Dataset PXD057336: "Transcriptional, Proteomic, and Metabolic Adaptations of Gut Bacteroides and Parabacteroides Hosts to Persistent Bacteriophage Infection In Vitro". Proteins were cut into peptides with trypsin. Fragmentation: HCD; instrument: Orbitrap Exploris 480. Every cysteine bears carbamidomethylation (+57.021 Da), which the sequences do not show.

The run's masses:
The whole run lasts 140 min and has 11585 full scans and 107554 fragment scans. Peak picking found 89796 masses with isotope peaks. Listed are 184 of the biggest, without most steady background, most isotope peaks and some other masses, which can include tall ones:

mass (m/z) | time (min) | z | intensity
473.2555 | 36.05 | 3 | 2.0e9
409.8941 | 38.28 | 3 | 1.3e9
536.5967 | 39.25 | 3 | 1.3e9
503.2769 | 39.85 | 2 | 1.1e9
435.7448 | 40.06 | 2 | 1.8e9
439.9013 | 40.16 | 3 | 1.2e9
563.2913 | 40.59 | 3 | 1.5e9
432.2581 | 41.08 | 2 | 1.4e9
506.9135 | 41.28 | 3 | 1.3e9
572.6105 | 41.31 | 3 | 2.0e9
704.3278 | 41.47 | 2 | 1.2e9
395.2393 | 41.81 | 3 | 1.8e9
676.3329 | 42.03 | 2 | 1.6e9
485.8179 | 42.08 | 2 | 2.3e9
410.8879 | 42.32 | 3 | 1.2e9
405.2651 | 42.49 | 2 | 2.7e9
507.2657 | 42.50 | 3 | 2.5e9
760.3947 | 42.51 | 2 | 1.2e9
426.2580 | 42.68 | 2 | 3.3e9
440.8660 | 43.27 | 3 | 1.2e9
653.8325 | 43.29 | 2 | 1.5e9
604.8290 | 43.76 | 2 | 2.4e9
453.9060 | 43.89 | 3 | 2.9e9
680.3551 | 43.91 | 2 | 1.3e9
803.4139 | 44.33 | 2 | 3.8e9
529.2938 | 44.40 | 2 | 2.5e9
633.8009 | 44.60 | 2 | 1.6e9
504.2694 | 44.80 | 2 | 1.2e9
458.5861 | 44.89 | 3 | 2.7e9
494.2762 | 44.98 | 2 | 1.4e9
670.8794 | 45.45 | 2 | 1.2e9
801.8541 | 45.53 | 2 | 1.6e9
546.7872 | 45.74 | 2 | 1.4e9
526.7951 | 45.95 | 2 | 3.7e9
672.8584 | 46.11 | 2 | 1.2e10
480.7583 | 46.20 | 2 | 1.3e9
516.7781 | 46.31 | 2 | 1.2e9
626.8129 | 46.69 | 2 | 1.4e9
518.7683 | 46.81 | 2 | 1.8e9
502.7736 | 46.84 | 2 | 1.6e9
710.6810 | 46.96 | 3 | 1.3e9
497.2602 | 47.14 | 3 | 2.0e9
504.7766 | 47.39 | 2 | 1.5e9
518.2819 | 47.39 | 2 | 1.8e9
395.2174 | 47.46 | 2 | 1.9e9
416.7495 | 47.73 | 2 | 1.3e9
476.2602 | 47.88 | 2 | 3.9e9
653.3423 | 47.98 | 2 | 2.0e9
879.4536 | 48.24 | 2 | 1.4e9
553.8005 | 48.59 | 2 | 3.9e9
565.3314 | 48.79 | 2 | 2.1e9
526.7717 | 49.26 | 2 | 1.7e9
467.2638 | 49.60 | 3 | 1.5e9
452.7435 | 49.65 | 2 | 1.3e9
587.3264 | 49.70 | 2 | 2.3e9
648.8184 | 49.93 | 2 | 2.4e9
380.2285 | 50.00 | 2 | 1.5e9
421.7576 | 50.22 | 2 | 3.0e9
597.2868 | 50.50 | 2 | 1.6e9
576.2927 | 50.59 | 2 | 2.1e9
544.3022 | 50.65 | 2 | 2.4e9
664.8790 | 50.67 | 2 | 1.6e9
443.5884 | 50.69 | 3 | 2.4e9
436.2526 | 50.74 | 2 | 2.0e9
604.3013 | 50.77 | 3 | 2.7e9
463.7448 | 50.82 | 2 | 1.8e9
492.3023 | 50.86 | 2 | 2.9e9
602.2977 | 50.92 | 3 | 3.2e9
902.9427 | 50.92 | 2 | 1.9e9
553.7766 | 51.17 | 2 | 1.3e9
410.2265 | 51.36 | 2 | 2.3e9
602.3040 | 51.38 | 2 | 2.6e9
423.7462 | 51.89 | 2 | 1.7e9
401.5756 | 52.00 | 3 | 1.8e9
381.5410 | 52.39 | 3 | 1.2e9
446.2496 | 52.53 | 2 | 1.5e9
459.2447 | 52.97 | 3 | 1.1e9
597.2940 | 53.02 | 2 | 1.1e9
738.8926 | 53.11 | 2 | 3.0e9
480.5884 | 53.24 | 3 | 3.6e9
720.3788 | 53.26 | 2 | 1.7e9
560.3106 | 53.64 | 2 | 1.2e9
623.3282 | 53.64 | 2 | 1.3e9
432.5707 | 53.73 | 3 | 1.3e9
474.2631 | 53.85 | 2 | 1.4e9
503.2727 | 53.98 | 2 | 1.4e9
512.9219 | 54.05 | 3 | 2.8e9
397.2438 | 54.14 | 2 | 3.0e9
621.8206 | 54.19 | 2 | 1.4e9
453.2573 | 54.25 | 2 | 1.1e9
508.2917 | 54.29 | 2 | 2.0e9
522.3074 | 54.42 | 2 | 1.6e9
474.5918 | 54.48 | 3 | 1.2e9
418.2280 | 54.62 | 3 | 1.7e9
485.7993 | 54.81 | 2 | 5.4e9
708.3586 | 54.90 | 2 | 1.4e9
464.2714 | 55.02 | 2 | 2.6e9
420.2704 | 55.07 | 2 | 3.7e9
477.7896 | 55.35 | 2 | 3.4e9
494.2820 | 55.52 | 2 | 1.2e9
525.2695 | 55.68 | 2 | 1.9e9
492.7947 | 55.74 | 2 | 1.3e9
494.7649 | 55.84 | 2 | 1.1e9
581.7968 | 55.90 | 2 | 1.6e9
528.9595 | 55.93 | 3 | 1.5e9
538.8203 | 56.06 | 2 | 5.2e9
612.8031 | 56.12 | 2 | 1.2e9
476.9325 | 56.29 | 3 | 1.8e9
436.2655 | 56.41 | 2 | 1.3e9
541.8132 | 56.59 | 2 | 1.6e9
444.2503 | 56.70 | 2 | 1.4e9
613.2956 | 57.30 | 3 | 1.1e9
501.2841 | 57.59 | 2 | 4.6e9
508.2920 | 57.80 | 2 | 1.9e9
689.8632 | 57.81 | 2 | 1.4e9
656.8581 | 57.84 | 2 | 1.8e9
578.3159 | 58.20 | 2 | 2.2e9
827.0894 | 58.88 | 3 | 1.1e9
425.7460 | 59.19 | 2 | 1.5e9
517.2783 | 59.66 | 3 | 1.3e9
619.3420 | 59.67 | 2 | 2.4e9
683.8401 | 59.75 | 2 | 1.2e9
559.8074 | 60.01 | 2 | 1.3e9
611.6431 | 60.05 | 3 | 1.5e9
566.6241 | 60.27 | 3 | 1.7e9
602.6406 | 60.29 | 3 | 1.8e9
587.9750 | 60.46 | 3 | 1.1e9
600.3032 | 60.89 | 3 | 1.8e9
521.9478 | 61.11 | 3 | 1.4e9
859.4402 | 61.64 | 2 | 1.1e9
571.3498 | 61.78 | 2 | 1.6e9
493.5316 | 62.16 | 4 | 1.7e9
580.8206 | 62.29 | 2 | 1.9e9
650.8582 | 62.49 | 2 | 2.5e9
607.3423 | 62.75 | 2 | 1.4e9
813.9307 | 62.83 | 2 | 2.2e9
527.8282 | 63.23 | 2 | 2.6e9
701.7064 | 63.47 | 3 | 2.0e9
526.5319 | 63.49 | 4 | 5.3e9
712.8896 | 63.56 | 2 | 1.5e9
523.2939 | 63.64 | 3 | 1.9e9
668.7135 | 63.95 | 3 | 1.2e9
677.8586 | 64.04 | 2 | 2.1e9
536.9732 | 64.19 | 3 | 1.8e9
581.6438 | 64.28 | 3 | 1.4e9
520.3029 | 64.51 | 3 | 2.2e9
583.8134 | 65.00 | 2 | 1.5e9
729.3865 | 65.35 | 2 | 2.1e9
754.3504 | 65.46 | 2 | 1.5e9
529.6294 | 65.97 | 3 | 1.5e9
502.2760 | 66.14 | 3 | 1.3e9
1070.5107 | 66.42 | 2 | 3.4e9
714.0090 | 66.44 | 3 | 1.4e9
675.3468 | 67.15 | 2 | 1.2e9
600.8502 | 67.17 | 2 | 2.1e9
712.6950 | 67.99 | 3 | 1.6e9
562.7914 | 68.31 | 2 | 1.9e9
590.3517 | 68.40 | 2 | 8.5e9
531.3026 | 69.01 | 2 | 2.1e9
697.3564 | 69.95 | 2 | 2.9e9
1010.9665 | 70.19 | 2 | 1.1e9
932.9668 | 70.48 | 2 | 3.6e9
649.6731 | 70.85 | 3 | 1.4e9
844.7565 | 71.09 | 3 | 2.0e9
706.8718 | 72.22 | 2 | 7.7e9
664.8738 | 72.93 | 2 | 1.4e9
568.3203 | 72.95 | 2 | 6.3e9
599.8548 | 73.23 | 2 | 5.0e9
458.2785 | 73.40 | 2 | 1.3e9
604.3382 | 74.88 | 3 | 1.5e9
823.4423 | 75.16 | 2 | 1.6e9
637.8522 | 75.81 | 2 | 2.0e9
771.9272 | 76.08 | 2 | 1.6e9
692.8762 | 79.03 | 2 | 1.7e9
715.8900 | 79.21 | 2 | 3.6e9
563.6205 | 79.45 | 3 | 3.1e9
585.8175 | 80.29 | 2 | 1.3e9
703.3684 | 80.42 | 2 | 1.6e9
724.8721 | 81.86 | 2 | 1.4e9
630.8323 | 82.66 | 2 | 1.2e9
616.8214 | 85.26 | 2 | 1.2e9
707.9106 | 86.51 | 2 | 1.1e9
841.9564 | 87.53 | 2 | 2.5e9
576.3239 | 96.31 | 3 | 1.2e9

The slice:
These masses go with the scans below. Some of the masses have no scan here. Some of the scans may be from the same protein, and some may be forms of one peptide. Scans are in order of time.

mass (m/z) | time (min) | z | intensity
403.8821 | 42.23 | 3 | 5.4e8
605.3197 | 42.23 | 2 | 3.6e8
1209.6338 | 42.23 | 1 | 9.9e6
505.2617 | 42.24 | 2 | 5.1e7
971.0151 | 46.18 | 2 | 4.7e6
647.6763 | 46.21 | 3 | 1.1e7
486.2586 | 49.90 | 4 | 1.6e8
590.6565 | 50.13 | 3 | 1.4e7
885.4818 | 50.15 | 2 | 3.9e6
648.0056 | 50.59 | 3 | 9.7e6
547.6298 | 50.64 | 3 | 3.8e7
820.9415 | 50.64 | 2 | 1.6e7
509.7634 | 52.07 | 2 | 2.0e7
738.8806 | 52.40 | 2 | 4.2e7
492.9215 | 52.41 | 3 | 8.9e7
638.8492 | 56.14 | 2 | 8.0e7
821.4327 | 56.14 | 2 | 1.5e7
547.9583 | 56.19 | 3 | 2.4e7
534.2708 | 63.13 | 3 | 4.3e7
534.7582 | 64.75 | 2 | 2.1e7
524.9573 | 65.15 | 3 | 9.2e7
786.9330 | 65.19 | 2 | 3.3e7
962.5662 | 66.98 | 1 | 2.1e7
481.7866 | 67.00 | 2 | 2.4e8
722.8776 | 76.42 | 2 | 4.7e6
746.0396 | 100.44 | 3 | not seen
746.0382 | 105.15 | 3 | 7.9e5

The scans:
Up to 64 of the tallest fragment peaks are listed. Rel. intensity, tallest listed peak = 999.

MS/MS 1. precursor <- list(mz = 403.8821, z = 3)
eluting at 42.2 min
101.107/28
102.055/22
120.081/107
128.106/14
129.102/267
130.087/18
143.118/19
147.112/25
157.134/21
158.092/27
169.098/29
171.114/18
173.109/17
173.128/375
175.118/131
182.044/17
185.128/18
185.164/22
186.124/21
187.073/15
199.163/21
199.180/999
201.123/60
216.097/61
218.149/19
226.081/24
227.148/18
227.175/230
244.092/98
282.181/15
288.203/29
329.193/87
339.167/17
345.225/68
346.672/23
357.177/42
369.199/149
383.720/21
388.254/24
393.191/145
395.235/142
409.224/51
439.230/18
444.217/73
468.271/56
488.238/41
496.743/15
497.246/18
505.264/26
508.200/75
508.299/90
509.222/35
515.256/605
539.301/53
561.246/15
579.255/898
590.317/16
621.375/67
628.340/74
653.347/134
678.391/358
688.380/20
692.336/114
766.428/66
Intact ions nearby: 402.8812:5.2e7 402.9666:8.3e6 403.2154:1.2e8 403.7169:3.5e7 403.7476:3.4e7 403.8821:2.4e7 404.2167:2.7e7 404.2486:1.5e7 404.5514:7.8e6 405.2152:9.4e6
Fragment matches:
m/z 175.118: y1 +R
m/z 369.199: y3 +GH
m/z 468.271: y4 +V
m/z 539.301: y5 +A
m/z 653.347: y6 +N
m/z 766.428: y7 +I
m/z 383.720: y7++
m/z 505.264: y9++ +NE
m/z 201.123: b2 +SL
m/z 444.217: b4 +NE
m/z 158.092: y1-NH3
m/z 439.230: y8-H2O++
m/z 496.743: y9-NH3++
m/z 173.128: a2
m/z 102.055: immonium E
m/z 497.246: y9-NH3++ isotope
Proposed peptide: SLNEINAVGHR
Match probability: 99%
Not ruled out: none found
Protein: Acetate kinase (ackA, A0A4Q5H830, Bacteroides intestinalis)

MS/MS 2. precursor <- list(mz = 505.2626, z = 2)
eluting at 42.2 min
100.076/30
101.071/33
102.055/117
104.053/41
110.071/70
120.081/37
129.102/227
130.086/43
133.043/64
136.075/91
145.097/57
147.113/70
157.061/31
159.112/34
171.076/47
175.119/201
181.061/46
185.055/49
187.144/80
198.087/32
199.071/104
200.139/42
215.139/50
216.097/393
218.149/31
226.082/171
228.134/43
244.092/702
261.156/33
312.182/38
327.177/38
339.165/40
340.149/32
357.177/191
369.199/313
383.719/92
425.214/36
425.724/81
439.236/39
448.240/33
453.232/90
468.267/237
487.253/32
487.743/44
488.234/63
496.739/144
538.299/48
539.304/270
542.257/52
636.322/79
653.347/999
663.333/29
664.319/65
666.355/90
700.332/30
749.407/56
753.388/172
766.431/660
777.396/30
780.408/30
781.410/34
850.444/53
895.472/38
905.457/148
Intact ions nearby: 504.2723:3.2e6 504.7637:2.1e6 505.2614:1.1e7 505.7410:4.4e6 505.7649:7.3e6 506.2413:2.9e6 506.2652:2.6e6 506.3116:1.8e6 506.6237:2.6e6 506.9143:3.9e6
Relative to scan 1, this peptide measures about 200.11 Da lighter. The two peak together, so the shorter may have broken off the longer in the ion source. Shared peaks include scan 1's y1, y3, y4, y5, y6, y7 and y7++.
Fragment matches:
m/z 175.119: y1 +R
m/z 369.199: y3 +GH
m/z 468.267: y4 +V
m/z 539.304: y5 +A
m/z 653.347: y6 +N
m/z 327.177: y6++
m/z 766.431: y7 +I
m/z 383.719: y7++
m/z 895.472: y8 +E
m/z 448.240: y8++
m/z 244.092: b2 +NE
m/z 357.177: b3 +I
m/z 542.257: b5 +NA
m/z 636.322: y6-NH3
m/z 749.407: y7-NH3
m/z 439.236: y8-H2O++
m/z 226.082: b2-H2O
m/z 339.165: b3-H2O
m/z 340.149: b3-NH3
m/z 216.097: a2
m/z 200.139: internal IN-CO
m/z 228.134: internal IN
m/z 102.055: immonium E
m/z 110.071: immonium H
Proposed peptide: NEINAVGHR
Match probability: 99%
Not ruled out: none found
Protein: Acetate kinase (ackA, A0A4Q5H830, Bacteroides intestinalis)

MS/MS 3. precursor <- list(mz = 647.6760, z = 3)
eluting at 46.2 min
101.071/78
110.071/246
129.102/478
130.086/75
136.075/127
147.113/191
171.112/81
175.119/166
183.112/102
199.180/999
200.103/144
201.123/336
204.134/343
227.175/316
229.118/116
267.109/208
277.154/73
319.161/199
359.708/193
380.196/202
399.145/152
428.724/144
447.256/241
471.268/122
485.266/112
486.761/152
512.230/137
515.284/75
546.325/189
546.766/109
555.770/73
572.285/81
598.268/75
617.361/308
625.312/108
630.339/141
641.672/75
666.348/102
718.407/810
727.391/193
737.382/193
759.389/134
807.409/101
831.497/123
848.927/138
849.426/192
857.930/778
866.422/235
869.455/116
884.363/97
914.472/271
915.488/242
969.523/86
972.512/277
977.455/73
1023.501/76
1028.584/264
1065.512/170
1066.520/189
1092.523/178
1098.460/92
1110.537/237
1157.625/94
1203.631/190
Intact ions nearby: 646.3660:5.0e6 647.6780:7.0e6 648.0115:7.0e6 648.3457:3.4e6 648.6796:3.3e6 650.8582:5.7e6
Fragment matches:
m/z 147.113: y1 +K
m/z 204.134: y2 +G
m/z 319.161: y3 +D
m/z 447.256: y4 +K
m/z 546.325: y5 +V
m/z 617.361: y6 +A
m/z 718.407: y7 +T
m/z 359.708: y7++
m/z 831.497: y8 +I
m/z 1203.631: y13
m/z 727.391: y15++ +HI
m/z 807.409: y16++ +C
m/z 857.930: y17++ +T
m/z 572.285: y17+++
m/z 914.472: y18++ +I
m/z 227.175: b2 +II
m/z 625.312: b5 +TCH
m/z 1023.501: b10
m/z 1110.537: b11 +S
m/z 555.770: b11++
m/z 869.455: b17++
m/z 129.102: y1-H2O
m/z 130.086: y1-NH3
m/z 848.927: y17-H2O++
m/z 1092.523: b11-H2O
m/z 546.766: b11-H2O++
m/z 199.180: a2
m/z 641.672: parent-H2O+++
m/z 171.112: internal IG
m/z 183.112: internal SI-H2O
m/z 201.123: internal SI
m/z 399.145: internal TCH
m/z 512.230: internal ITCH
m/z 110.071: immonium H
m/z 849.426: y17-H2O++ isotope
Proposed peptide: IITCHIGNGGSITAVKDGK
Match probability: 99%
Not ruled out: none found
Protein: Acetate kinase (ackA, A0A4Q5H830, Bacteroides intestinalis)

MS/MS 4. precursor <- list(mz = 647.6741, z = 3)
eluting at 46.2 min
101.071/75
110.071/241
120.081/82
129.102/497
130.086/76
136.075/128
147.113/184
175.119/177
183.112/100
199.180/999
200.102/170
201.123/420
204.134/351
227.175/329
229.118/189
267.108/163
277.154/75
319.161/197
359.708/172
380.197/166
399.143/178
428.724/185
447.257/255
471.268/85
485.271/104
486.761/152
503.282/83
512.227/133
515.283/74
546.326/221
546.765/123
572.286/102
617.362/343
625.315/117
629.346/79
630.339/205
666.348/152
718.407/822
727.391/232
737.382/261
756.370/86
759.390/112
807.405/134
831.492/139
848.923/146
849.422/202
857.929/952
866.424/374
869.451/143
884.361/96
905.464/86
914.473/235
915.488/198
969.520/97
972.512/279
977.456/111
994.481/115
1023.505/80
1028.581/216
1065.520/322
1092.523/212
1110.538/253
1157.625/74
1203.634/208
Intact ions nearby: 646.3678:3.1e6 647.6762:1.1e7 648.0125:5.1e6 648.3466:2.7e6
Same precursor as scan 3 and at about the same time. Shared peaks include scan 3's y7++, y8, y13, y15++, y16++, y17++, y17+++ and y18++.
Fragment matches:
m/z 147.113: y1 +K
m/z 204.134: y2 +G
m/z 319.161: y3 +D
m/z 447.257: y4 +K
m/z 546.326: y5 +V
m/z 617.362: y6 +A
m/z 718.407: y7 +T
m/z 359.708: y7++
m/z 831.492: y8 +I
m/z 1203.634: y13
m/z 727.391: y15++ +HI
m/z 807.405: y16++ +C
m/z 857.929: y17++ +T
m/z 572.286: y17+++
m/z 914.473: y18++ +I
m/z 227.175: b2 +II
m/z 625.315: b5 +TCH
m/z 1023.505: b10
m/z 1110.538: b11 +S
m/z 869.451: b17++
m/z 129.102: y1-H2O
m/z 130.086: y1-NH3
m/z 848.923: y17-H2O++
m/z 849.422: y17-NH3++
m/z 905.464: y18-H2O++
m/z 1092.523: b11-H2O
m/z 546.765: b11-H2O++
m/z 199.180: a2
m/z 183.112: internal SI-H2O
m/z 201.123: internal SI
m/z 399.143: internal TCH
m/z 512.227: internal ITCH
m/z 110.071: immonium H
Proposed peptide: IITCHIGNGGSITAVKDGK
Match probability: 90%
Not ruled out: none found
Protein: Acetate kinase (ackA, A0A4Q5H830, Bacteroides intestinalis)

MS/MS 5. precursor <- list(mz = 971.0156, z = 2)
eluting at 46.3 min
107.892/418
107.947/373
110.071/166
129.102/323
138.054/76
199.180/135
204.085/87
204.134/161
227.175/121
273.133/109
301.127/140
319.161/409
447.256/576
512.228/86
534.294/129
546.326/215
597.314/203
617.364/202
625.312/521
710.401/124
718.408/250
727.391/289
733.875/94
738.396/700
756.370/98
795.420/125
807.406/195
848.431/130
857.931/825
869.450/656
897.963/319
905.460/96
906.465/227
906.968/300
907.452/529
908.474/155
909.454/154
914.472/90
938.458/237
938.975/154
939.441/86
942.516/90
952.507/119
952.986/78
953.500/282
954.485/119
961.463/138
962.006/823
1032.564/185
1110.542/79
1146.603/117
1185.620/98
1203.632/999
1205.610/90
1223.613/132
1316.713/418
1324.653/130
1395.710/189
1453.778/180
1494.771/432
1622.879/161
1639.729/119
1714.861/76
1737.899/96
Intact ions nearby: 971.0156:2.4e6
Same neutral mass as scan 3, at another charge and at about the same time. The peaks in common include scan 3's y5, y6, y7, y13, y15++, y16++, y17++ and y18++.
Fragment matches:
m/z 204.134: y2 +GK
m/z 319.161: y3 +D
m/z 447.256: y4 +K
m/z 546.326: y5 +V
m/z 617.364: y6 +A
m/z 718.408: y7 +T
m/z 1032.564: y11
m/z 1146.603: y12 +N
m/z 1203.632: y13 +G
m/z 1316.713: y14 +I
m/z 1453.778: y15 +H
m/z 727.391: y15++
m/z 807.406: y16++ +C
m/z 1714.861: y17 +T
m/z 857.931: y17++
m/z 914.472: y18++ +I
m/z 227.175: b2 +II
m/z 625.312: b5 +TCH
m/z 738.396: b6 +I
m/z 795.420: b7 +G
m/z 909.454: b8 +N
m/z 1110.542: b11 +GGS
m/z 1223.613: b12 +I
m/z 1324.653: b13 +T
m/z 1395.710: b14 +A
m/z 1494.771: b15 +V
m/z 1622.879: b16 +K
m/z 1737.899: b17 +D
m/z 869.450: b17++
m/z 897.963: b18++ +G
m/z 129.102: y1-H2O
m/z 1185.620: y13-H2O
m/z 905.460: y18-H2O++
m/z 1205.610: b12-H2O
m/z 199.180: a2
m/z 597.314: a5
m/z 710.401: a6
m/z 962.006: parent-H2O++
m/z 512.228: internal ITCH
m/z 110.071: immonium H
Proposed peptide: IITCHIGNGGSITAVKDGK
Match probability: 99%
Not ruled out: none found
Protein: Acetate kinase (ackA, A0A4Q5H830, Bacteroides intestinalis)

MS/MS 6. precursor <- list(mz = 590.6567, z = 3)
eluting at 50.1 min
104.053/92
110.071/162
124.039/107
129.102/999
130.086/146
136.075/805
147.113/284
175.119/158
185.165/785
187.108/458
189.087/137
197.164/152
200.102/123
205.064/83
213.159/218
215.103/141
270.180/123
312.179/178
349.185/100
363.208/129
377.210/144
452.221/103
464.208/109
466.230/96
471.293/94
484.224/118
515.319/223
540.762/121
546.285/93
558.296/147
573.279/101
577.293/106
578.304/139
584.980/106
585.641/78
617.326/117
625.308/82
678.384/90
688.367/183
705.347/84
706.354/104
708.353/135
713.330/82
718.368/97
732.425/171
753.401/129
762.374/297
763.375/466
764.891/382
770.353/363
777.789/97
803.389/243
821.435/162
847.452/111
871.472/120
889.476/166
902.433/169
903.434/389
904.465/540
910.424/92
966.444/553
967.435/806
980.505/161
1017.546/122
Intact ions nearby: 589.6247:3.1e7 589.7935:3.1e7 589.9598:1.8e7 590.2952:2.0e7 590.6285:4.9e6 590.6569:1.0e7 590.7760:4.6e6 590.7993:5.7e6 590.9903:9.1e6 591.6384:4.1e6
Fragment matches:
m/z 147.113: y1 +K
m/z 732.425: y8
m/z 847.452: y9 +N(+0.98)
m/z 904.465: y10 +G
m/z 1017.546: y11 +I
m/z 708.353: y14++ +TCH
m/z 764.891: y15++ +I
m/z 821.435: y16++ +I
m/z 753.401: b6
m/z 377.210: b6++
m/z 129.102: y1-H2O
m/z 130.086: y1-NH3
m/z 718.368: b14-H2O++
m/z 584.980: parent-NH3+++
m/z 110.071: immonium H
Proposed peptide: KIITCHIGN(+0.98)GGSITAVK
Match probability: 99%
Not ruled out: none found
Protein: Acetate kinase (ackA, A0A4Q5H830, Bacteroides intestinalis)

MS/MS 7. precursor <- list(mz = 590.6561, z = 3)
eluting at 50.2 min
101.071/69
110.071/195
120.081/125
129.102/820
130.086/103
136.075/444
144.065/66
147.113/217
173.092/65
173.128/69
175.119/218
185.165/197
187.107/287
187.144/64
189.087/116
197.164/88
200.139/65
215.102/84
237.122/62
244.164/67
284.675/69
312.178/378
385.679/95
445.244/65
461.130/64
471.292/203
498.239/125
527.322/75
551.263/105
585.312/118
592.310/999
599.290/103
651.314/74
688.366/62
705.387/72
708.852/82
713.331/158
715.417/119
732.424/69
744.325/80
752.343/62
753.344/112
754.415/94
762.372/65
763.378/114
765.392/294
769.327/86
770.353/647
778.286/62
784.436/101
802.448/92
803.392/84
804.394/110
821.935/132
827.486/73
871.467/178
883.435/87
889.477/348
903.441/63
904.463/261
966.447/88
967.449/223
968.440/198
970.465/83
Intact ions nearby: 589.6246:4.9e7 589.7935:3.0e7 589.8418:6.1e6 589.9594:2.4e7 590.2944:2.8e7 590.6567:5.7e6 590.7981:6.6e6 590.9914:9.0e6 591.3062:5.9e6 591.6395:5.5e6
The same precursor as scan 6 and at about the same time. Recurring here: that scan's y1, y8 and y10.
Fragment matches:
m/z 147.113: y1 +K
m/z 732.424: y8
m/z 904.463: y10 +GN(+0.98)
m/z 129.102: y1-H2O
m/z 130.086: y1-NH3
m/z 110.071: immonium H
Proposed peptide: KIITCHIGN(+0.98)GGSITAVK
Match probability: 60%
Not ruled out: another sequence or form (prob. 40%)
Protein: Acetate kinase (ackA, A0A4Q5H830, Bacteroides intestinalis), if the peptide is right

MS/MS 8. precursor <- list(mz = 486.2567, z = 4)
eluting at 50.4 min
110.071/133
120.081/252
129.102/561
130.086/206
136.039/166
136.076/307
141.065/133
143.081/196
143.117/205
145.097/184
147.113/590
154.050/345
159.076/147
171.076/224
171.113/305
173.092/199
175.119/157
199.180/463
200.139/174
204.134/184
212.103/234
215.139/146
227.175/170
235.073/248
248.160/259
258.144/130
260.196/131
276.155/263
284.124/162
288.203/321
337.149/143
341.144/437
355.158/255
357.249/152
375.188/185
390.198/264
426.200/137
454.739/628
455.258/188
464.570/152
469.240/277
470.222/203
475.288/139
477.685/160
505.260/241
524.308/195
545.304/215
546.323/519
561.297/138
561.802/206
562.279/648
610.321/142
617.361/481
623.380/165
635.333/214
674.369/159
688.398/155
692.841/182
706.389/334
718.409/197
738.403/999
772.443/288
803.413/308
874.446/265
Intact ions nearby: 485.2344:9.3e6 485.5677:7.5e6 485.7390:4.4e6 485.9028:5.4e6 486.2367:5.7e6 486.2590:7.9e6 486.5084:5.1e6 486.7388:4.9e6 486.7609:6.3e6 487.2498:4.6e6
Relative to scan 5, this peptide measures about 0.98 Da heavier. The peaks in common include scan 5's b2, b6, y2, y5, y6 and y7.
Fragment matches:
m/z 147.113: y1 +K
m/z 204.134: y2 +G
m/z 546.323: y5 +VKD
m/z 617.361: y6 +A
m/z 718.409: y7 +T
m/z 227.175: b2 +II
m/z 738.403: b6
m/z 129.102: y1-H2O
m/z 130.086: y1-NH3
m/z 199.180: a2
m/z 258.144: internal GSI
m/z 110.071: immonium H
Proposed peptide: IITCHIGN(+0.98)GGSITAVKDGK
Match probability: 70%
Not ruled out: another sequence or form (prob. 30%)
Protein: Acetate kinase (ackA, A0A4Q5H830, Bacteroides intestinalis), if the peptide is right

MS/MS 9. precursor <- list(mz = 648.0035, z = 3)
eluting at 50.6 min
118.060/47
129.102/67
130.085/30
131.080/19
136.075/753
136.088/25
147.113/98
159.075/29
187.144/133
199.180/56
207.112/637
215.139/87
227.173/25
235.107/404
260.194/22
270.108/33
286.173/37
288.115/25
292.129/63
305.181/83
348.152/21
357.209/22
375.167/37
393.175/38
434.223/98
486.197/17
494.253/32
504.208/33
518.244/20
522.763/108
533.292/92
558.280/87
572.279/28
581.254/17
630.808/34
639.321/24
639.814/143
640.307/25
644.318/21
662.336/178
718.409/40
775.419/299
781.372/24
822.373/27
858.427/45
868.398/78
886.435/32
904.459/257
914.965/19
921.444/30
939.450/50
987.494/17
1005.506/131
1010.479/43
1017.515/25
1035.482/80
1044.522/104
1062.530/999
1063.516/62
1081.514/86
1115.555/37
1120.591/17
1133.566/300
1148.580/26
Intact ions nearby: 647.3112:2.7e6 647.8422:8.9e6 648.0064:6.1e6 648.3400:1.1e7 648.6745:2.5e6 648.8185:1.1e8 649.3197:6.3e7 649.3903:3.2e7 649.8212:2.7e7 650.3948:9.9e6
Fragment matches:
m/z 147.113: y1 +K
m/z 718.409: y7
m/z 858.427: y17++
m/z 914.965: y18++ +I
m/z 227.173: b2 +II
m/z 129.102: y1-H2O
m/z 130.085: y1-NH3
m/z 199.180: a2
Proposed peptide: IITCHIGN(+0.98)GGSITAVKDGK
Match probability: 30%
Not ruled out: another sequence or form (prob. 70%)
Protein: Acetate kinase (ackA, A0A4Q5H830, Bacteroides intestinalis), if the peptide is right

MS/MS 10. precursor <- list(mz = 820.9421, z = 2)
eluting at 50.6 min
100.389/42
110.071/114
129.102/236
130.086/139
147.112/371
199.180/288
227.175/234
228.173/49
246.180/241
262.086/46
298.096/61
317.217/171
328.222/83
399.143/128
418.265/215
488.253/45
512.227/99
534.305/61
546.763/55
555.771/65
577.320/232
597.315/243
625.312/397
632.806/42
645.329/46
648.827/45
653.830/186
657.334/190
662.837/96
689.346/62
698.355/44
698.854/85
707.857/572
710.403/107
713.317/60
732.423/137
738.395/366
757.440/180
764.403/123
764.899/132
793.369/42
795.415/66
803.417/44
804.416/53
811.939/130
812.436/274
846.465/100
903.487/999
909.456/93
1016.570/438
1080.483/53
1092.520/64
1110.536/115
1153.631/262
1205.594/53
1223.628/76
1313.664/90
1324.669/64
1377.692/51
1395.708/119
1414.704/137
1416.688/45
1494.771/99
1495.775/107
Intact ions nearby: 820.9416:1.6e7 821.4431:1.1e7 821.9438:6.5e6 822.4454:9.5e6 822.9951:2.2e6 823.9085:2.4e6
Compared with scan 4, the neutral mass is about 300.13 Da lighter. Recurring here: scan 4's b2, b5, b11 and y1. Moved by the same mass, divided by the ion's charge: that scan's y13 to 903.487 (y10 here), y15++ to 577.320 (y12++ here), y16++ to 657.334 (y13++ here), y17++ to 707.857 (y14++ here), y18++ to 764.403 (y15++ here).
Fragment matches:
m/z 147.112: y1 +K
m/z 246.180: y2 +V
m/z 317.217: y3 +A
m/z 418.265: y4 +T
m/z 732.423: y8
m/z 846.465: y9 +N
m/z 903.487: y10 +G
m/z 1016.570: y11 +I
m/z 1153.631: y12 +H
m/z 577.320: y12++
m/z 1313.664: y13 +C
m/z 657.334: y13++
m/z 1414.704: y14 +T
m/z 707.857: y14++
m/z 764.403: y15++ +I
m/z 227.175: b2 +II
m/z 328.222: b3 +T
m/z 488.253: b4 +C
m/z 625.312: b5 +H
m/z 738.395: b6 +I
m/z 795.415: b7 +G
m/z 909.456: b8 +N
m/z 1110.536: b11 +GGS
m/z 555.771: b11++
m/z 1223.628: b12 +I
m/z 1324.669: b13 +T
m/z 662.837: b13++
m/z 1395.708: b14 +A
m/z 698.355: b14++
m/z 1494.771: b15 +V
m/z 129.102: y1-H2O
m/z 130.086: y1-NH3
m/z 698.854: y14-H2O++
m/z 1092.520: b11-H2O
m/z 546.763: b11-H2O++
m/z 653.830: b13-H2O++
m/z 1377.692: b14-H2O
m/z 689.346: b14-H2O++
m/z 199.180: a2
m/z 597.315: a5
m/z 710.403: a6
m/z 811.939: parent-H2O++
m/z 812.436: parent-NH3++
m/z 262.086: internal TC
m/z 298.096: internal CH
m/z 399.143: internal TCH
m/z 512.227: internal ITCH
m/z 110.071: immonium H
m/z 764.899: y15++ isotope
m/z 1495.775: b15 isotope
Proposed peptide: IITCHIGNGGSITAVK
Match probability: 99%
Not ruled out: none found
Protein: Acetate kinase (ackA, A0A4Q5H830, Bacteroides intestinalis)

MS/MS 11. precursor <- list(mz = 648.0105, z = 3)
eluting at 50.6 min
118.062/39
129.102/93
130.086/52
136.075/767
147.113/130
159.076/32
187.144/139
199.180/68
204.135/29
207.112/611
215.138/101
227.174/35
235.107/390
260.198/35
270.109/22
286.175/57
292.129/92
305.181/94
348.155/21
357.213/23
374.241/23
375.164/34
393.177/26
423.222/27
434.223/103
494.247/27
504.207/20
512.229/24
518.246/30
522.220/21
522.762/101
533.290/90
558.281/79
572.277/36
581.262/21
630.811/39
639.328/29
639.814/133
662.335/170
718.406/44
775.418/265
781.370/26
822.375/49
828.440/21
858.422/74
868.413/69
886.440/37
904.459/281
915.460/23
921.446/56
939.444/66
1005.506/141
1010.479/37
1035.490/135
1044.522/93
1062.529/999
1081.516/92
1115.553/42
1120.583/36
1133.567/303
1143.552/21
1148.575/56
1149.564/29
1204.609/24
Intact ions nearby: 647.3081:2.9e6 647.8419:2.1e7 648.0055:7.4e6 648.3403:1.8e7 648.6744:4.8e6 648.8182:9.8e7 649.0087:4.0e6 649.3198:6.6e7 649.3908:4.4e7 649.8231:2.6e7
Fragment matches:
m/z 147.113: y1 +K
m/z 204.135: y2 +G
m/z 718.406: y7
m/z 1204.609: y13
m/z 858.422: y17++
m/z 227.174: b2 +II
m/z 129.102: y1-H2O
m/z 130.086: y1-NH3
m/z 199.180: a2
Proposed peptide: IITCHIGN(+0.98)GGSITAVKDGK
Match probability: 45%
Not ruled out: another sequence or form (prob. 55%)
Protein: Acetate kinase (ackA, A0A4Q5H830, Bacteroides intestinalis), if the peptide is right

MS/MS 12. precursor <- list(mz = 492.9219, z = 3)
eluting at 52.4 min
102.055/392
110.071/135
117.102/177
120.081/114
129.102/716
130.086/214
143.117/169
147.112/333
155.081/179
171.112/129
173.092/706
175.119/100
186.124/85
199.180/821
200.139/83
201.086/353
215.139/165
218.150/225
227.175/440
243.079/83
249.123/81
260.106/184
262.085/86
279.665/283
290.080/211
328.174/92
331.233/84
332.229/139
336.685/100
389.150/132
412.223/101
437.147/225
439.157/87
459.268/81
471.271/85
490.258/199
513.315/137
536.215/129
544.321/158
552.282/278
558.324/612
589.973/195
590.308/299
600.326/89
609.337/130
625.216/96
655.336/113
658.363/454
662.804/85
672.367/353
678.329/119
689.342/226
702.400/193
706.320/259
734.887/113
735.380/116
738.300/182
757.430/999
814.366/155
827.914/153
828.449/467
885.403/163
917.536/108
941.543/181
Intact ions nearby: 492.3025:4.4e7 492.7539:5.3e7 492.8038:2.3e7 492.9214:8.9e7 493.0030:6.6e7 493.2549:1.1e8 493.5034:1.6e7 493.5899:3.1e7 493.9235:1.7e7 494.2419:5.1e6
Fragment matches:
m/z 147.112: y1 +K
m/z 332.229: y3 +GK
m/z 558.324: y5 +PE
m/z 279.665: y5++
m/z 672.367: y6 +N
m/z 336.685: y6++
m/z 828.449: y8 +GV
m/z 941.543: y9 +L
m/z 471.271: y9++
m/z 609.337: y11++ +EF
m/z 689.342: y12++ +C
m/z 260.106: b2 +VC
m/z 389.150: b3 +E
m/z 536.215: b4 +F
m/z 706.320: b6 +LG
m/z 129.102: y1-H2O
m/z 130.086: y1-NH3
m/z 655.336: y6-NH3
m/z 328.174: y6-NH3++
m/z 600.326: y11-H2O++
m/z 678.329: a6
m/z 437.147: internal CEF
m/z 102.055: immonium E
m/z 120.081: immonium F
Proposed peptide: VCEFLGVNPEGKK
Match probability: 99%
Not ruled out: none found
Protein: Acetate kinase (ackA, A0A4Q5H830, Bacteroides intestinalis)

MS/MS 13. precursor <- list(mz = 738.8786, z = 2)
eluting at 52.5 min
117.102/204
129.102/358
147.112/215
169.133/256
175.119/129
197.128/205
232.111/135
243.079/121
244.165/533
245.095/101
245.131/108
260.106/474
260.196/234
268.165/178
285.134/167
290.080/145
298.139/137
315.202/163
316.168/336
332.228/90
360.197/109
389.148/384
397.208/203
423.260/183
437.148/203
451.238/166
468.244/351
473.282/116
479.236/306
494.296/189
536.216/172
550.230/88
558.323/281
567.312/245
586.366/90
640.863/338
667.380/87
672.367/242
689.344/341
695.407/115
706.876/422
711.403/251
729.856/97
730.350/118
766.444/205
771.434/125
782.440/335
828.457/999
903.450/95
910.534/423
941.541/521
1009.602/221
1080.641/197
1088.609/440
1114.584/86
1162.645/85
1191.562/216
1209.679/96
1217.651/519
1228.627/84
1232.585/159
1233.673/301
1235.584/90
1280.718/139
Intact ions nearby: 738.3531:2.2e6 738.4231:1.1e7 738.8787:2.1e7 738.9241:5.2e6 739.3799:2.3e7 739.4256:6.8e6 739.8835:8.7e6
The same neutral mass as scan 12, in a different charge state and at about the same time. Shared peaks include that scan's b4, y1, y3, y5, y6, y8, y9 and y12++.
Fragment matches:
m/z 147.112: y1 +K
m/z 332.228: y3 +GK
m/z 558.323: y5 +PE
m/z 672.367: y6 +N
m/z 771.434: y7 +V
m/z 828.457: y8 +G
m/z 941.541: y9 +L
m/z 1088.609: y10 +F
m/z 1217.651: y11 +E
m/z 689.344: y12++ +C
m/z 260.106: b2 +VC
m/z 389.148: b3 +E
m/z 536.216: b4 +F
m/z 129.102: y1-H2O
m/z 315.202: y3-NH3
m/z 232.111: a2
m/z 437.148: internal CEF
m/z 550.230: internal CEFL
Proposed peptide: VCEFLGVNPEGKK
Match probability: 99%
Not ruled out: none found
Protein: Acetate kinase (ackA, A0A4Q5H830, Bacteroides intestinalis)
Probably mixed in: M(+15.99)TNGDNEIIIANR/2 at m/z 738.85, with y1 175.119, y3 360.197, y4 473.282, y5 586.366, y10 1114.584, y11 1228.627

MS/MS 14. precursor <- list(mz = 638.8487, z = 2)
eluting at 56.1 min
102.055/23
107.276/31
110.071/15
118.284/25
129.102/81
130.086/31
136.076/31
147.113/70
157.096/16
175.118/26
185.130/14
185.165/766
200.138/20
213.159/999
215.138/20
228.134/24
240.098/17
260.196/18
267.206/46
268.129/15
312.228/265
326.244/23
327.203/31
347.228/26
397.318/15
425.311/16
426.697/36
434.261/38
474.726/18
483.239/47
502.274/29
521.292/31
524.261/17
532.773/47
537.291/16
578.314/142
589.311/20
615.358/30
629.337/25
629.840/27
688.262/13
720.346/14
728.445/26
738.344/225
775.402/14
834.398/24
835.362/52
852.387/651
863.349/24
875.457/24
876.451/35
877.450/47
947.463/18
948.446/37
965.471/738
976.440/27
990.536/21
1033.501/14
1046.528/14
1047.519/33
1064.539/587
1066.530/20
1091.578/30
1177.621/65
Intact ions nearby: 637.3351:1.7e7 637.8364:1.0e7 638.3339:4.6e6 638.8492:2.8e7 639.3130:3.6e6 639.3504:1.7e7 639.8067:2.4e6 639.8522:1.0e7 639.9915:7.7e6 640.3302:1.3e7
Fragment matches:
m/z 147.113: y1 +K
m/z 260.196: y2 +I
m/z 347.228: y3 +S
m/z 434.261: y4 +S
m/z 521.292: y5 +S
m/z 578.314: y6 +G
m/z 738.344: y7 +C
m/z 852.387: y8 +N
m/z 426.697: y8++
m/z 965.471: y9 +L
m/z 483.239: y9++
m/z 1064.539: y10 +V
m/z 532.773: y10++
m/z 1177.621: y11 +L
m/z 589.311: y11++
m/z 213.159: b2 +VL
m/z 312.228: b3 +V
m/z 425.311: b4 +L
m/z 129.102: y1-H2O
m/z 130.086: y1-NH3
m/z 835.362: y8-NH3
m/z 947.463: y9-H2O
m/z 948.446: y9-NH3
m/z 474.726: y9-NH3++
m/z 1046.528: y10-H2O
m/z 1047.519: y10-NH3
m/z 524.261: y10-NH3++
m/z 185.165: a2
m/z 397.318: a4
m/z 629.840: parent-H2O++
m/z 200.138: internal LN-CO
m/z 228.134: internal LN
m/z 326.244: internal LVL
m/z 327.203: internal VLN
Proposed peptide: VLVLNCGSSSIK
Match probability: 99%
Not ruled out: none found
Protein: Acetate kinase (ackA, A0A4Q5H830, Bacteroides intestinalis)

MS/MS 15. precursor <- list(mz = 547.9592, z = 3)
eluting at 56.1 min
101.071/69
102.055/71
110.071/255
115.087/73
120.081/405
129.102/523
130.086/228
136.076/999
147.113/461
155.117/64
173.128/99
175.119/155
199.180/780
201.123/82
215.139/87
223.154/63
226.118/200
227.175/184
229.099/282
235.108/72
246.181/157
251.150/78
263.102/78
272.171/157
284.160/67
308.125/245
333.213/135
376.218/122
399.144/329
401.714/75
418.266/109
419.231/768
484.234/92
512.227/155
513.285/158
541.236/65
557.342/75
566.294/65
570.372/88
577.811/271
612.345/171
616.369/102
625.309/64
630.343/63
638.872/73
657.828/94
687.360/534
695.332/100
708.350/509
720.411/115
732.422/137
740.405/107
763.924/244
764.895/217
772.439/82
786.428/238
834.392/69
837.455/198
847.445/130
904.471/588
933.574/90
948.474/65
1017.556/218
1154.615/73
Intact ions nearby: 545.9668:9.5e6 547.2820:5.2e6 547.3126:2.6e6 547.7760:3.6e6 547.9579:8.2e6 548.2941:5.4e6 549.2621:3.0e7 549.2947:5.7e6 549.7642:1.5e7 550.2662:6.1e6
Against scan 10, this peptide measures about 0.99 Da heavier. Shared peaks include scan 10's b2, b5, y1, y2, y4 and y8. Moved by the same mass, divided by the ion's charge: scan 10's y9 to 847.445, y10 to 904.471, y11 to 1017.556, y12 to 1154.615, y12++ to 577.811.
Fragment matches:
m/z 147.113: y1 +K
m/z 246.181: y2 +V
m/z 418.266: y4 +TA
m/z 732.422: y8
m/z 847.445: y9 +N(+0.98)
m/z 904.471: y10 +G
m/z 1017.556: y11 +I
m/z 1154.615: y12 +H
m/z 577.811: y12++
m/z 657.828: y13++ +C
m/z 708.350: y14++ +T
m/z 764.895: y15++ +I
m/z 227.175: b2 +II
m/z 625.309: b5 +TCH
m/z 484.234: b9++
m/z 129.102: y1-H2O
m/z 130.086: y1-NH3
m/z 201.123: y4-NH3++
m/z 199.180: a2
m/z 399.144: internal TCH
m/z 512.227: internal ITCH
m/z 110.071: immonium H
Proposed peptide: IITCHIGN(+0.98)GGSITAVK
Match probability: 99%
Not ruled out: none found
Protein: Acetate kinase (ackA, A0A4Q5H830, Bacteroides intestinalis)

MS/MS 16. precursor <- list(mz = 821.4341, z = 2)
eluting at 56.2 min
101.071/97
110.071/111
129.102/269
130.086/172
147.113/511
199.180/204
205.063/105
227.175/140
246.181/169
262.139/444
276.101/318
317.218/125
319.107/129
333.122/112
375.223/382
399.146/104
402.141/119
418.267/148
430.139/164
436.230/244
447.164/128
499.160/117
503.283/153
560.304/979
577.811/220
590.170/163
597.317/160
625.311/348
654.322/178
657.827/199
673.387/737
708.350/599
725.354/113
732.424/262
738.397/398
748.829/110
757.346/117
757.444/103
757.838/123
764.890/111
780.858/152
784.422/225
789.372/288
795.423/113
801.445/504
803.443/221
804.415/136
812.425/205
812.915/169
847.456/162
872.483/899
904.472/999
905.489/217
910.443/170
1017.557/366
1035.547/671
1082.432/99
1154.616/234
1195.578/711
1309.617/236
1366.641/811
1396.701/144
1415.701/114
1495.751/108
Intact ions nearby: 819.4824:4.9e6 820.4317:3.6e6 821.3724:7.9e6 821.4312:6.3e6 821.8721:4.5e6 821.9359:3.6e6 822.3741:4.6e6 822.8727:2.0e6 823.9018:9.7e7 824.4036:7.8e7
Same neutral mass as scan 15, at another charge and at about the same time. Shared peaks include that scan's y9, y10, y11, y12, y12++, y13++, y14++ and y15++.
Fragment matches:
m/z 147.113: y1 +K
m/z 246.181: y2 +V
m/z 317.218: y3 +A
m/z 418.267: y4 +T
m/z 732.424: y8
m/z 847.456: y9 +N(+0.98)
m/z 904.472: y10 +G
m/z 1017.557: y11 +I
m/z 1154.616: y12 +H
m/z 577.811: y12++
m/z 657.827: y13++ +C
m/z 1415.701: y14 +T
m/z 708.350: y14++
m/z 764.890: y15++ +I
m/z 227.175: b2 +II
m/z 625.311: b5 +TCH
m/z 738.397: b6 +I
m/z 795.423: b7 +G
m/z 910.443: b8 +N(+0.98)
m/z 1495.751: b15
m/z 129.102: y1-H2O
m/z 130.086: y1-NH3
m/z 654.322: b13-H2O++
m/z 199.180: a2
m/z 597.317: a5
m/z 812.425: parent-H2O++
m/z 812.915: parent-NH3++
m/z 399.146: internal TCH
m/z 110.071: immonium H
Proposed peptide: IITCHIGN(+0.98)GGSITAVK
Match probability: 99%
Not ruled out: none found
Protein: Acetate kinase (ackA, A0A4Q5H830, Bacteroides intestinalis)

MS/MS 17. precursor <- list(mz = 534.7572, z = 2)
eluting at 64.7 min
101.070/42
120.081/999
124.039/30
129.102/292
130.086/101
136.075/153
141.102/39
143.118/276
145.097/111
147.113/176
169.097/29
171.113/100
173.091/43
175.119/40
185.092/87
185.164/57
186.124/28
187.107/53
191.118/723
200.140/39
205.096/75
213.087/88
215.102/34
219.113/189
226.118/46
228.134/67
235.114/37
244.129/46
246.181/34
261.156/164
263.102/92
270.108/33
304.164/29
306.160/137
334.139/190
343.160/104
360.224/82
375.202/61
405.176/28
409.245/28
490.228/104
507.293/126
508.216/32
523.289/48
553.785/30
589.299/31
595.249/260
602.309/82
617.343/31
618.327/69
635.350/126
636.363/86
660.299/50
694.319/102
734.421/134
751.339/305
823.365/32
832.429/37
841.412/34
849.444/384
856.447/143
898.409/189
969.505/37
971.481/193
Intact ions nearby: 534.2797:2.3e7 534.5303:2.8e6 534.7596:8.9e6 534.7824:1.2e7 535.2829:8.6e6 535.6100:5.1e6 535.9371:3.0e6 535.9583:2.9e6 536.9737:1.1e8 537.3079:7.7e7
Fragment matches:
m/z 175.119: y1 +R
m/z 306.160: y2 +M
m/z 508.216: y4 +SD
m/z 595.249: y5 +S
m/z 694.319: y6 +V
m/z 751.339: y7 +G
m/z 898.409: y8 +F
m/z 171.113: b2 +GI
m/z 375.202: b4 +FG
m/z 143.118: a2
m/z 226.118: internal GVS-H2O
m/z 244.129: internal GVS
m/z 304.164: internal FGV
m/z 120.081: immonium F
Proposed peptide: GIFGVSSDMR
Match probability: 90%
Not ruled out: none found
Protein: Acetate kinase (ackA, A0A4Q5H830, Bacteroides intestinalis)
Probably mixed in: AFDVQFVNK/2 at m/z 534.28, with y1 147.113, b2 219.113, y2 261.156, b3 334.139, y3 360.224, y4 507.293, y5 635.350, y6 734.421, y7 849.444

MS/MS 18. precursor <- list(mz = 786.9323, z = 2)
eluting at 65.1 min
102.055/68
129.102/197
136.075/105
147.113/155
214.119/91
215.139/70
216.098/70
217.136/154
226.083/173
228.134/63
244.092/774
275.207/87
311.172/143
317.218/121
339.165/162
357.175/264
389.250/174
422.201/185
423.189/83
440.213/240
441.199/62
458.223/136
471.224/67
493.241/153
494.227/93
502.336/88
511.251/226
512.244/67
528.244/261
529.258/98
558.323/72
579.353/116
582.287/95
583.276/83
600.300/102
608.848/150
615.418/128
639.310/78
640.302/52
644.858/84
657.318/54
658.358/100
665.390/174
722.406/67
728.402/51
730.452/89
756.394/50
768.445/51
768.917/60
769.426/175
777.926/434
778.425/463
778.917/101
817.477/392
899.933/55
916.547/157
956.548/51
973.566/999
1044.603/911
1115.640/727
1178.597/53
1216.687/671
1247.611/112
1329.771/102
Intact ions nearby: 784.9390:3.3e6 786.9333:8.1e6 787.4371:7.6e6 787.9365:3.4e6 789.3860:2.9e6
Fragment matches:
m/z 147.113: y1 +K
m/z 275.207: y2 +K
m/z 389.250: y3 +N
m/z 502.336: y4 +L
m/z 615.418: y5 +L
m/z 817.477: y7 +SD
m/z 916.547: y8 +V
m/z 973.566: y9 +G
m/z 1044.603: y10 +A
m/z 1115.640: y11 +A
m/z 558.323: y11++
m/z 1216.687: y12 +T
m/z 608.848: y12++
m/z 1329.771: y13 +L
m/z 665.390: y13++
m/z 722.406: y14++ +N
m/z 244.092: b2 +EN
m/z 357.175: b3 +L
m/z 458.223: b4 +T
m/z 529.258: b5 +A
m/z 600.300: b6 +A
m/z 657.318: b7 +G
m/z 756.394: b8 +V
m/z 129.102: y1-H2O
m/z 956.548: y9-NH3
m/z 226.083: b2-H2O
m/z 339.165: b3-H2O
m/z 440.213: b4-H2O
m/z 441.199: b4-NH3
m/z 511.251: b5-H2O
m/z 582.287: b6-H2O
m/z 583.276: b6-NH3
m/z 639.310: b7-H2O
m/z 102.055: a1
m/z 216.098: a2
m/z 777.926: parent-H2O++
m/z 778.425: parent-NH3++
m/z 215.139: internal LT
m/z 228.134: internal NL
Proposed peptide: ENLTAAGVSDLLNKK
Match probability: 99%
Not ruled out: none found
Protein: Acetate kinase (ackA, A0A4Q5H830, Bacteroides intestinalis)

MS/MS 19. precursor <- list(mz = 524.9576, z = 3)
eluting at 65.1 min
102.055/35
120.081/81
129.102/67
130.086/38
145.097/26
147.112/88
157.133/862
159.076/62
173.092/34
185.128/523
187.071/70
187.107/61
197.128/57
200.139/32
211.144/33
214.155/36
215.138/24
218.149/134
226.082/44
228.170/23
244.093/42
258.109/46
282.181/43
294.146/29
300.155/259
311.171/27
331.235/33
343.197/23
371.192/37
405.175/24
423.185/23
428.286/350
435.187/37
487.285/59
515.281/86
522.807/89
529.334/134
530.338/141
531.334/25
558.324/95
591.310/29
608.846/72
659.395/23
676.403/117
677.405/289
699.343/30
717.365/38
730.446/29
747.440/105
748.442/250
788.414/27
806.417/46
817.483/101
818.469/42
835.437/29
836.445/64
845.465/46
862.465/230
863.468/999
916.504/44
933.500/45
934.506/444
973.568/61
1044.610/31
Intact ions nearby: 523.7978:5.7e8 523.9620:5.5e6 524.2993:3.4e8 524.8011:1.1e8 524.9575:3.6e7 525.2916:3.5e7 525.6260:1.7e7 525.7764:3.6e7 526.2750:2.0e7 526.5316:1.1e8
The same neutral mass as scan 18, in a different charge state and at about the same time. Shared peaks include that scan's b2, y1, y7, y9, y10, y11++ and y12++.
Fragment matches:
m/z 147.112: y1 +K
m/z 730.446: y6
m/z 817.483: y7 +S
m/z 973.568: y9 +GV
m/z 487.285: y9++
m/z 1044.610: y10 +A
m/z 522.807: y10++
m/z 558.324: y11++ +A
m/z 608.846: y12++ +T
m/z 244.093: b2 +EN
m/z 129.102: y1-H2O
m/z 130.086: y1-NH3
m/z 226.082: b2-H2O
m/z 102.055: a1
Proposed peptide: ENLTAAGVSDLLNKK
Match probability: 90%
Not ruled out: none found
Protein: Acetate kinase (ackA, A0A4Q5H830, Bacteroides intestinalis)

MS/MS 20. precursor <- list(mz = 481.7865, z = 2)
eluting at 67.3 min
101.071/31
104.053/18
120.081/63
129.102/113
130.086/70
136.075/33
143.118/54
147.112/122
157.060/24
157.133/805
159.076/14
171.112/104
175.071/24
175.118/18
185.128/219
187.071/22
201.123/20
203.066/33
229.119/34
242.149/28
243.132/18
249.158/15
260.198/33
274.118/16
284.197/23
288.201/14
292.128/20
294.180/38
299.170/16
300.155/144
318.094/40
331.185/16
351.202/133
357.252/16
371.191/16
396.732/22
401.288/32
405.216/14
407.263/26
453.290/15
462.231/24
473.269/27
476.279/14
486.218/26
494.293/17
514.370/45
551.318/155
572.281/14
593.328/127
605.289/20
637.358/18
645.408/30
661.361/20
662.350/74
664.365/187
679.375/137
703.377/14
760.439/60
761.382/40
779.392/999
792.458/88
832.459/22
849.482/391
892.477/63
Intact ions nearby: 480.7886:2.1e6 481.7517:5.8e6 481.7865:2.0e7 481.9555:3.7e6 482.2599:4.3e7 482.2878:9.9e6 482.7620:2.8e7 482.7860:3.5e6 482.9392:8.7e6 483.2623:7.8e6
Fragment matches:
m/z 147.112: y1 +K
m/z 260.198: y2 +L
m/z 407.263: y3 +F
m/z 494.293: y4 +S
m/z 551.318: y5 +G
m/z 679.375: y6 +Q
m/z 792.458: y7 +L
m/z 396.732: y7++
m/z 849.482: y8 +G
m/z 171.112: b2 +IG
m/z 284.197: b3 +L
m/z 703.377: b7
m/z 129.102: y1-H2O
m/z 130.086: y1-NH3
m/z 661.361: y6-H2O
m/z 662.350: y6-NH3
m/z 331.185: y6-H2O++
m/z 832.459: y8-NH3
m/z 143.118: a2
m/z 473.269: parent-NH3++
m/z 274.118: internal GSF-H2O
m/z 292.128: internal GSF
m/z 299.170: internal GLQ
m/z 101.071: immonium Q
m/z 120.081: immonium F
Proposed peptide: IGLQGSFLK
Match probability: 99%
Not ruled out: none found
Protein: Acetate kinase (ackA, A0A4Q5H830, Bacteroides intestinalis)
Probably mixed in: ALDALEGFK/2 at m/z 482.26, with b2 185.128, y2 294.180, b3 300.155, y3 351.202, b4 371.191, y5 593.328, y6 664.365, y7 779.392, y8 892.477

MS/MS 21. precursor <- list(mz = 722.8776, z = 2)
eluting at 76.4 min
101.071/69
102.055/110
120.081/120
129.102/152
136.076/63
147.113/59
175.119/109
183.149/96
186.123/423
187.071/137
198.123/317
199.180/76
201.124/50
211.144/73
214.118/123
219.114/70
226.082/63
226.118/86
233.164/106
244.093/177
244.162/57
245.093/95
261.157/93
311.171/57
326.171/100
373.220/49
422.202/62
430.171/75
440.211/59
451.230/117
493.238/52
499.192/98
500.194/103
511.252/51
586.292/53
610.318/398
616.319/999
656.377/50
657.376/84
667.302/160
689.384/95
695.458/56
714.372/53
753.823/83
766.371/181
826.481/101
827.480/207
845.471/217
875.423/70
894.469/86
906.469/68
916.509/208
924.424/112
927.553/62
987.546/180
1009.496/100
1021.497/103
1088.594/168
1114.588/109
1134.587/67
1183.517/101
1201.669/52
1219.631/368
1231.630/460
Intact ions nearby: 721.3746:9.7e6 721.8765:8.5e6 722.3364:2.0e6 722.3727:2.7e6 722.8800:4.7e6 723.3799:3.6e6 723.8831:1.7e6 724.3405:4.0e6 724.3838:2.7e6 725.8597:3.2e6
Compared with scan 18, this peptide measures about 128.11 Da lighter. Recurring here: scan 18's b2 and y1. Moved by the same mass: scan 18's y7 to 689.384 (y6 here), y9 to 845.471 (y8 here), y10 to 916.509 (y9 here), y11 to 987.546 (y10 here), y12 to 1088.594 (y11 here).
Fragment matches:
m/z 147.113: y1 +K
m/z 261.157: y2 +N
m/z 689.384: y6
m/z 845.471: y8 +GV
m/z 916.509: y9 +A
m/z 987.546: y10 +A
m/z 1088.594: y11 +T
m/z 1201.669: y12 +L
m/z 244.093: b2 +EN
m/z 129.102: y1-H2O
m/z 226.082: b2-H2O
m/z 440.211: b4-H2O
m/z 511.252: b5-H2O
m/z 102.055: a1
m/z 714.372: parent-NH3++
Proposed peptide: ENLTAAGVSDLLNK
Match probability: 90%
Not ruled out: none found
Protein: Acetate kinase (ackA, A0A4Q5H830, Bacteroides intestinalis)

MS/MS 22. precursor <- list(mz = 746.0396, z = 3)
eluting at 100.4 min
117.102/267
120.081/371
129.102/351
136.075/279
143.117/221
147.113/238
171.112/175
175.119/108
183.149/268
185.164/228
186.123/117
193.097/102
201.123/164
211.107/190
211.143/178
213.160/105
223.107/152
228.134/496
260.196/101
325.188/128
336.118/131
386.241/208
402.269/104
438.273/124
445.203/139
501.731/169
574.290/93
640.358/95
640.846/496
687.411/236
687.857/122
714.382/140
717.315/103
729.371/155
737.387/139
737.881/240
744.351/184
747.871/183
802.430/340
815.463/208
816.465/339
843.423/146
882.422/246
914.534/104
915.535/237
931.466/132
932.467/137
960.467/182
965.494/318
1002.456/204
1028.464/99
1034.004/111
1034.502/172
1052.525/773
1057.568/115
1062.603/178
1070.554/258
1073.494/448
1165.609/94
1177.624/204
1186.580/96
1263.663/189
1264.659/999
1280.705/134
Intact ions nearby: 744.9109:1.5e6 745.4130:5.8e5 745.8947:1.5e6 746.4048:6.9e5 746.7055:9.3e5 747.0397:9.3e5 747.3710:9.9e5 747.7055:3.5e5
Fragment matches:
m/z 147.113: y1 +K
m/z 574.290: y6
m/z 1057.568: y11
m/z 737.387: y14++ +MRE
m/z 171.112: b2 +GI
m/z 931.466: b19++
m/z 129.102: y1-H2O
m/z 143.117: a2
m/z 120.081: immonium F
Proposed peptide: GIFGVSSDMRELEAAVAAGNNK
Match probability: 90%
Not ruled out: none found
Protein: Acetate kinase (ackA, A0A4Q5H830, Bacteroides intestinalis)

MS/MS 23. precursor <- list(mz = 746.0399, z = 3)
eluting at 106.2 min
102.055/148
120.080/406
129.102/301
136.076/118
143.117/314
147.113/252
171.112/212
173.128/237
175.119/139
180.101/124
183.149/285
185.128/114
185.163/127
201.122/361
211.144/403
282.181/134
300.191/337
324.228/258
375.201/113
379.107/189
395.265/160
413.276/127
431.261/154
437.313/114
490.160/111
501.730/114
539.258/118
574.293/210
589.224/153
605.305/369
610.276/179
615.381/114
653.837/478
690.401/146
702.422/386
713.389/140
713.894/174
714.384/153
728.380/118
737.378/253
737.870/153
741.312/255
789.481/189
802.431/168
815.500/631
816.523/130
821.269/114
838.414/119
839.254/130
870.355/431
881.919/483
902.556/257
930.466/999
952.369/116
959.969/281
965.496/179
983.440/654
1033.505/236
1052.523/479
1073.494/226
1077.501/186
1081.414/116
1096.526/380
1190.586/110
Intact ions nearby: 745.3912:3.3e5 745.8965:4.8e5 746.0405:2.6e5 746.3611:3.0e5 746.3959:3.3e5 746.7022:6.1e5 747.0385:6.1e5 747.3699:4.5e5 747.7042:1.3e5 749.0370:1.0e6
Same precursor as scan 22, but 6 min later. The peaks in common include scan 22's b2, y1, y6 and y14++.
Fragment matches:
m/z 147.113: y1 +K
m/z 574.293: y6
m/z 737.378: y14++
m/z 838.414: y16++ +SD
m/z 881.919: y17++ +S
m/z 959.969: y19++ +GV
m/z 1033.505: y20++ +F
m/z 171.112: b2 +GI
m/z 375.201: b4 +FG
m/z 129.102: y1-H2O
m/z 728.380: y14-H2O++
m/z 143.117: a2
m/z 102.055: immonium E
m/z 120.080: immonium F
Proposed peptide: GIFGVSSDMRELEAAVAAGNNK
Match probability: 90%
Not ruled out: none found
Protein: Acetate kinase (ackA, A0A4Q5H830, Bacteroides intestinalis)
Probably mixed in: SIVLM(+15.99)PIDPDAFR/2 at m/z 745.39, with y1 175.119, b2 201.122, b3 300.191, b4 413.276, y5 605.305, y8 930.466, y9 1077.501, y10 1190.586

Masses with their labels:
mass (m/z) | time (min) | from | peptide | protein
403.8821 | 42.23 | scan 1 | SLNEINAVGHR | ackA
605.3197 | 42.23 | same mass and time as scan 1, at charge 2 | SLNEINAVGHR | ackA
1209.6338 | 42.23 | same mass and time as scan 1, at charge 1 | SLNEINAVGHR | ackA
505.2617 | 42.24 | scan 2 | NEINAVGHR | ackA
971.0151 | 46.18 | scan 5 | IITCHIGNGGSITAVKDGK | ackA
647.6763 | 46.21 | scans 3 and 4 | IITCHIGNGGSITAVKDGK | ackA
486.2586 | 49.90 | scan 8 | IITCHIGN(+0.98)GGSITAVKDGK (uncertain) | ackA, if the peptide is right
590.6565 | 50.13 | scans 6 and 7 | KIITCHIGN(+0.98)GGSITAVK | ackA
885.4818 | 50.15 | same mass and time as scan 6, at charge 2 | KIITCHIGN(+0.98)GGSITAVK | ackA
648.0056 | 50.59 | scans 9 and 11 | IITCHIGN(+0.98)GGSITAVKDGK (only a guess) | ackA, if the peptide is right
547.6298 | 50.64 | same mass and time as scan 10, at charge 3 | IITCHIGNGGSITAVK | ackA
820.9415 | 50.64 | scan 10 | IITCHIGNGGSITAVK | ackA
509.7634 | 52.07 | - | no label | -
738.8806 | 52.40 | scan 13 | VCEFLGVNPEGKK | ackA
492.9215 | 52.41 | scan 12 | VCEFLGVNPEGKK | ackA
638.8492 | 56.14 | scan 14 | VLVLNCGSSSIK | ackA
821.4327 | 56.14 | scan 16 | IITCHIGN(+0.98)GGSITAVK | ackA
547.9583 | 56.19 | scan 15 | IITCHIGN(+0.98)GGSITAVK | ackA
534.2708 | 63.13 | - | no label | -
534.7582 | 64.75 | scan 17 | GIFGVSSDMR | ackA
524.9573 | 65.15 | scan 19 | ENLTAAGVSDLLNKK | ackA
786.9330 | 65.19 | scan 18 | ENLTAAGVSDLLNKK | ackA
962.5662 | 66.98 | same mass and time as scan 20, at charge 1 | IGLQGSFLK | ackA
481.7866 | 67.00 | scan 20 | IGLQGSFLK | ackA
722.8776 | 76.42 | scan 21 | ENLTAAGVSDLLNK | ackA
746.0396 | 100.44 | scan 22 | GIFGVSSDMRELEAAVAAGNNK | ackA
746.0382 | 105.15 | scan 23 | GIFGVSSDMRELEAAVAAGNNK | ackA

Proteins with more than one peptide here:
- Scans 1, 2, 3, 4, 5, 6, 10, 12, 13, 14, 15, 16, 17, 18, 19, 20, 21, 22 and 23: 12 peptides of Acetate kinase (ackA, A0A4Q5H830, Bacteroides intestinalis). These scans cover residues 3-14, 34-42, 81-91, 191-222, 257-271 and 276-297 of its 400 residues. Scans 7, 8, 9 and 11 may belong here too.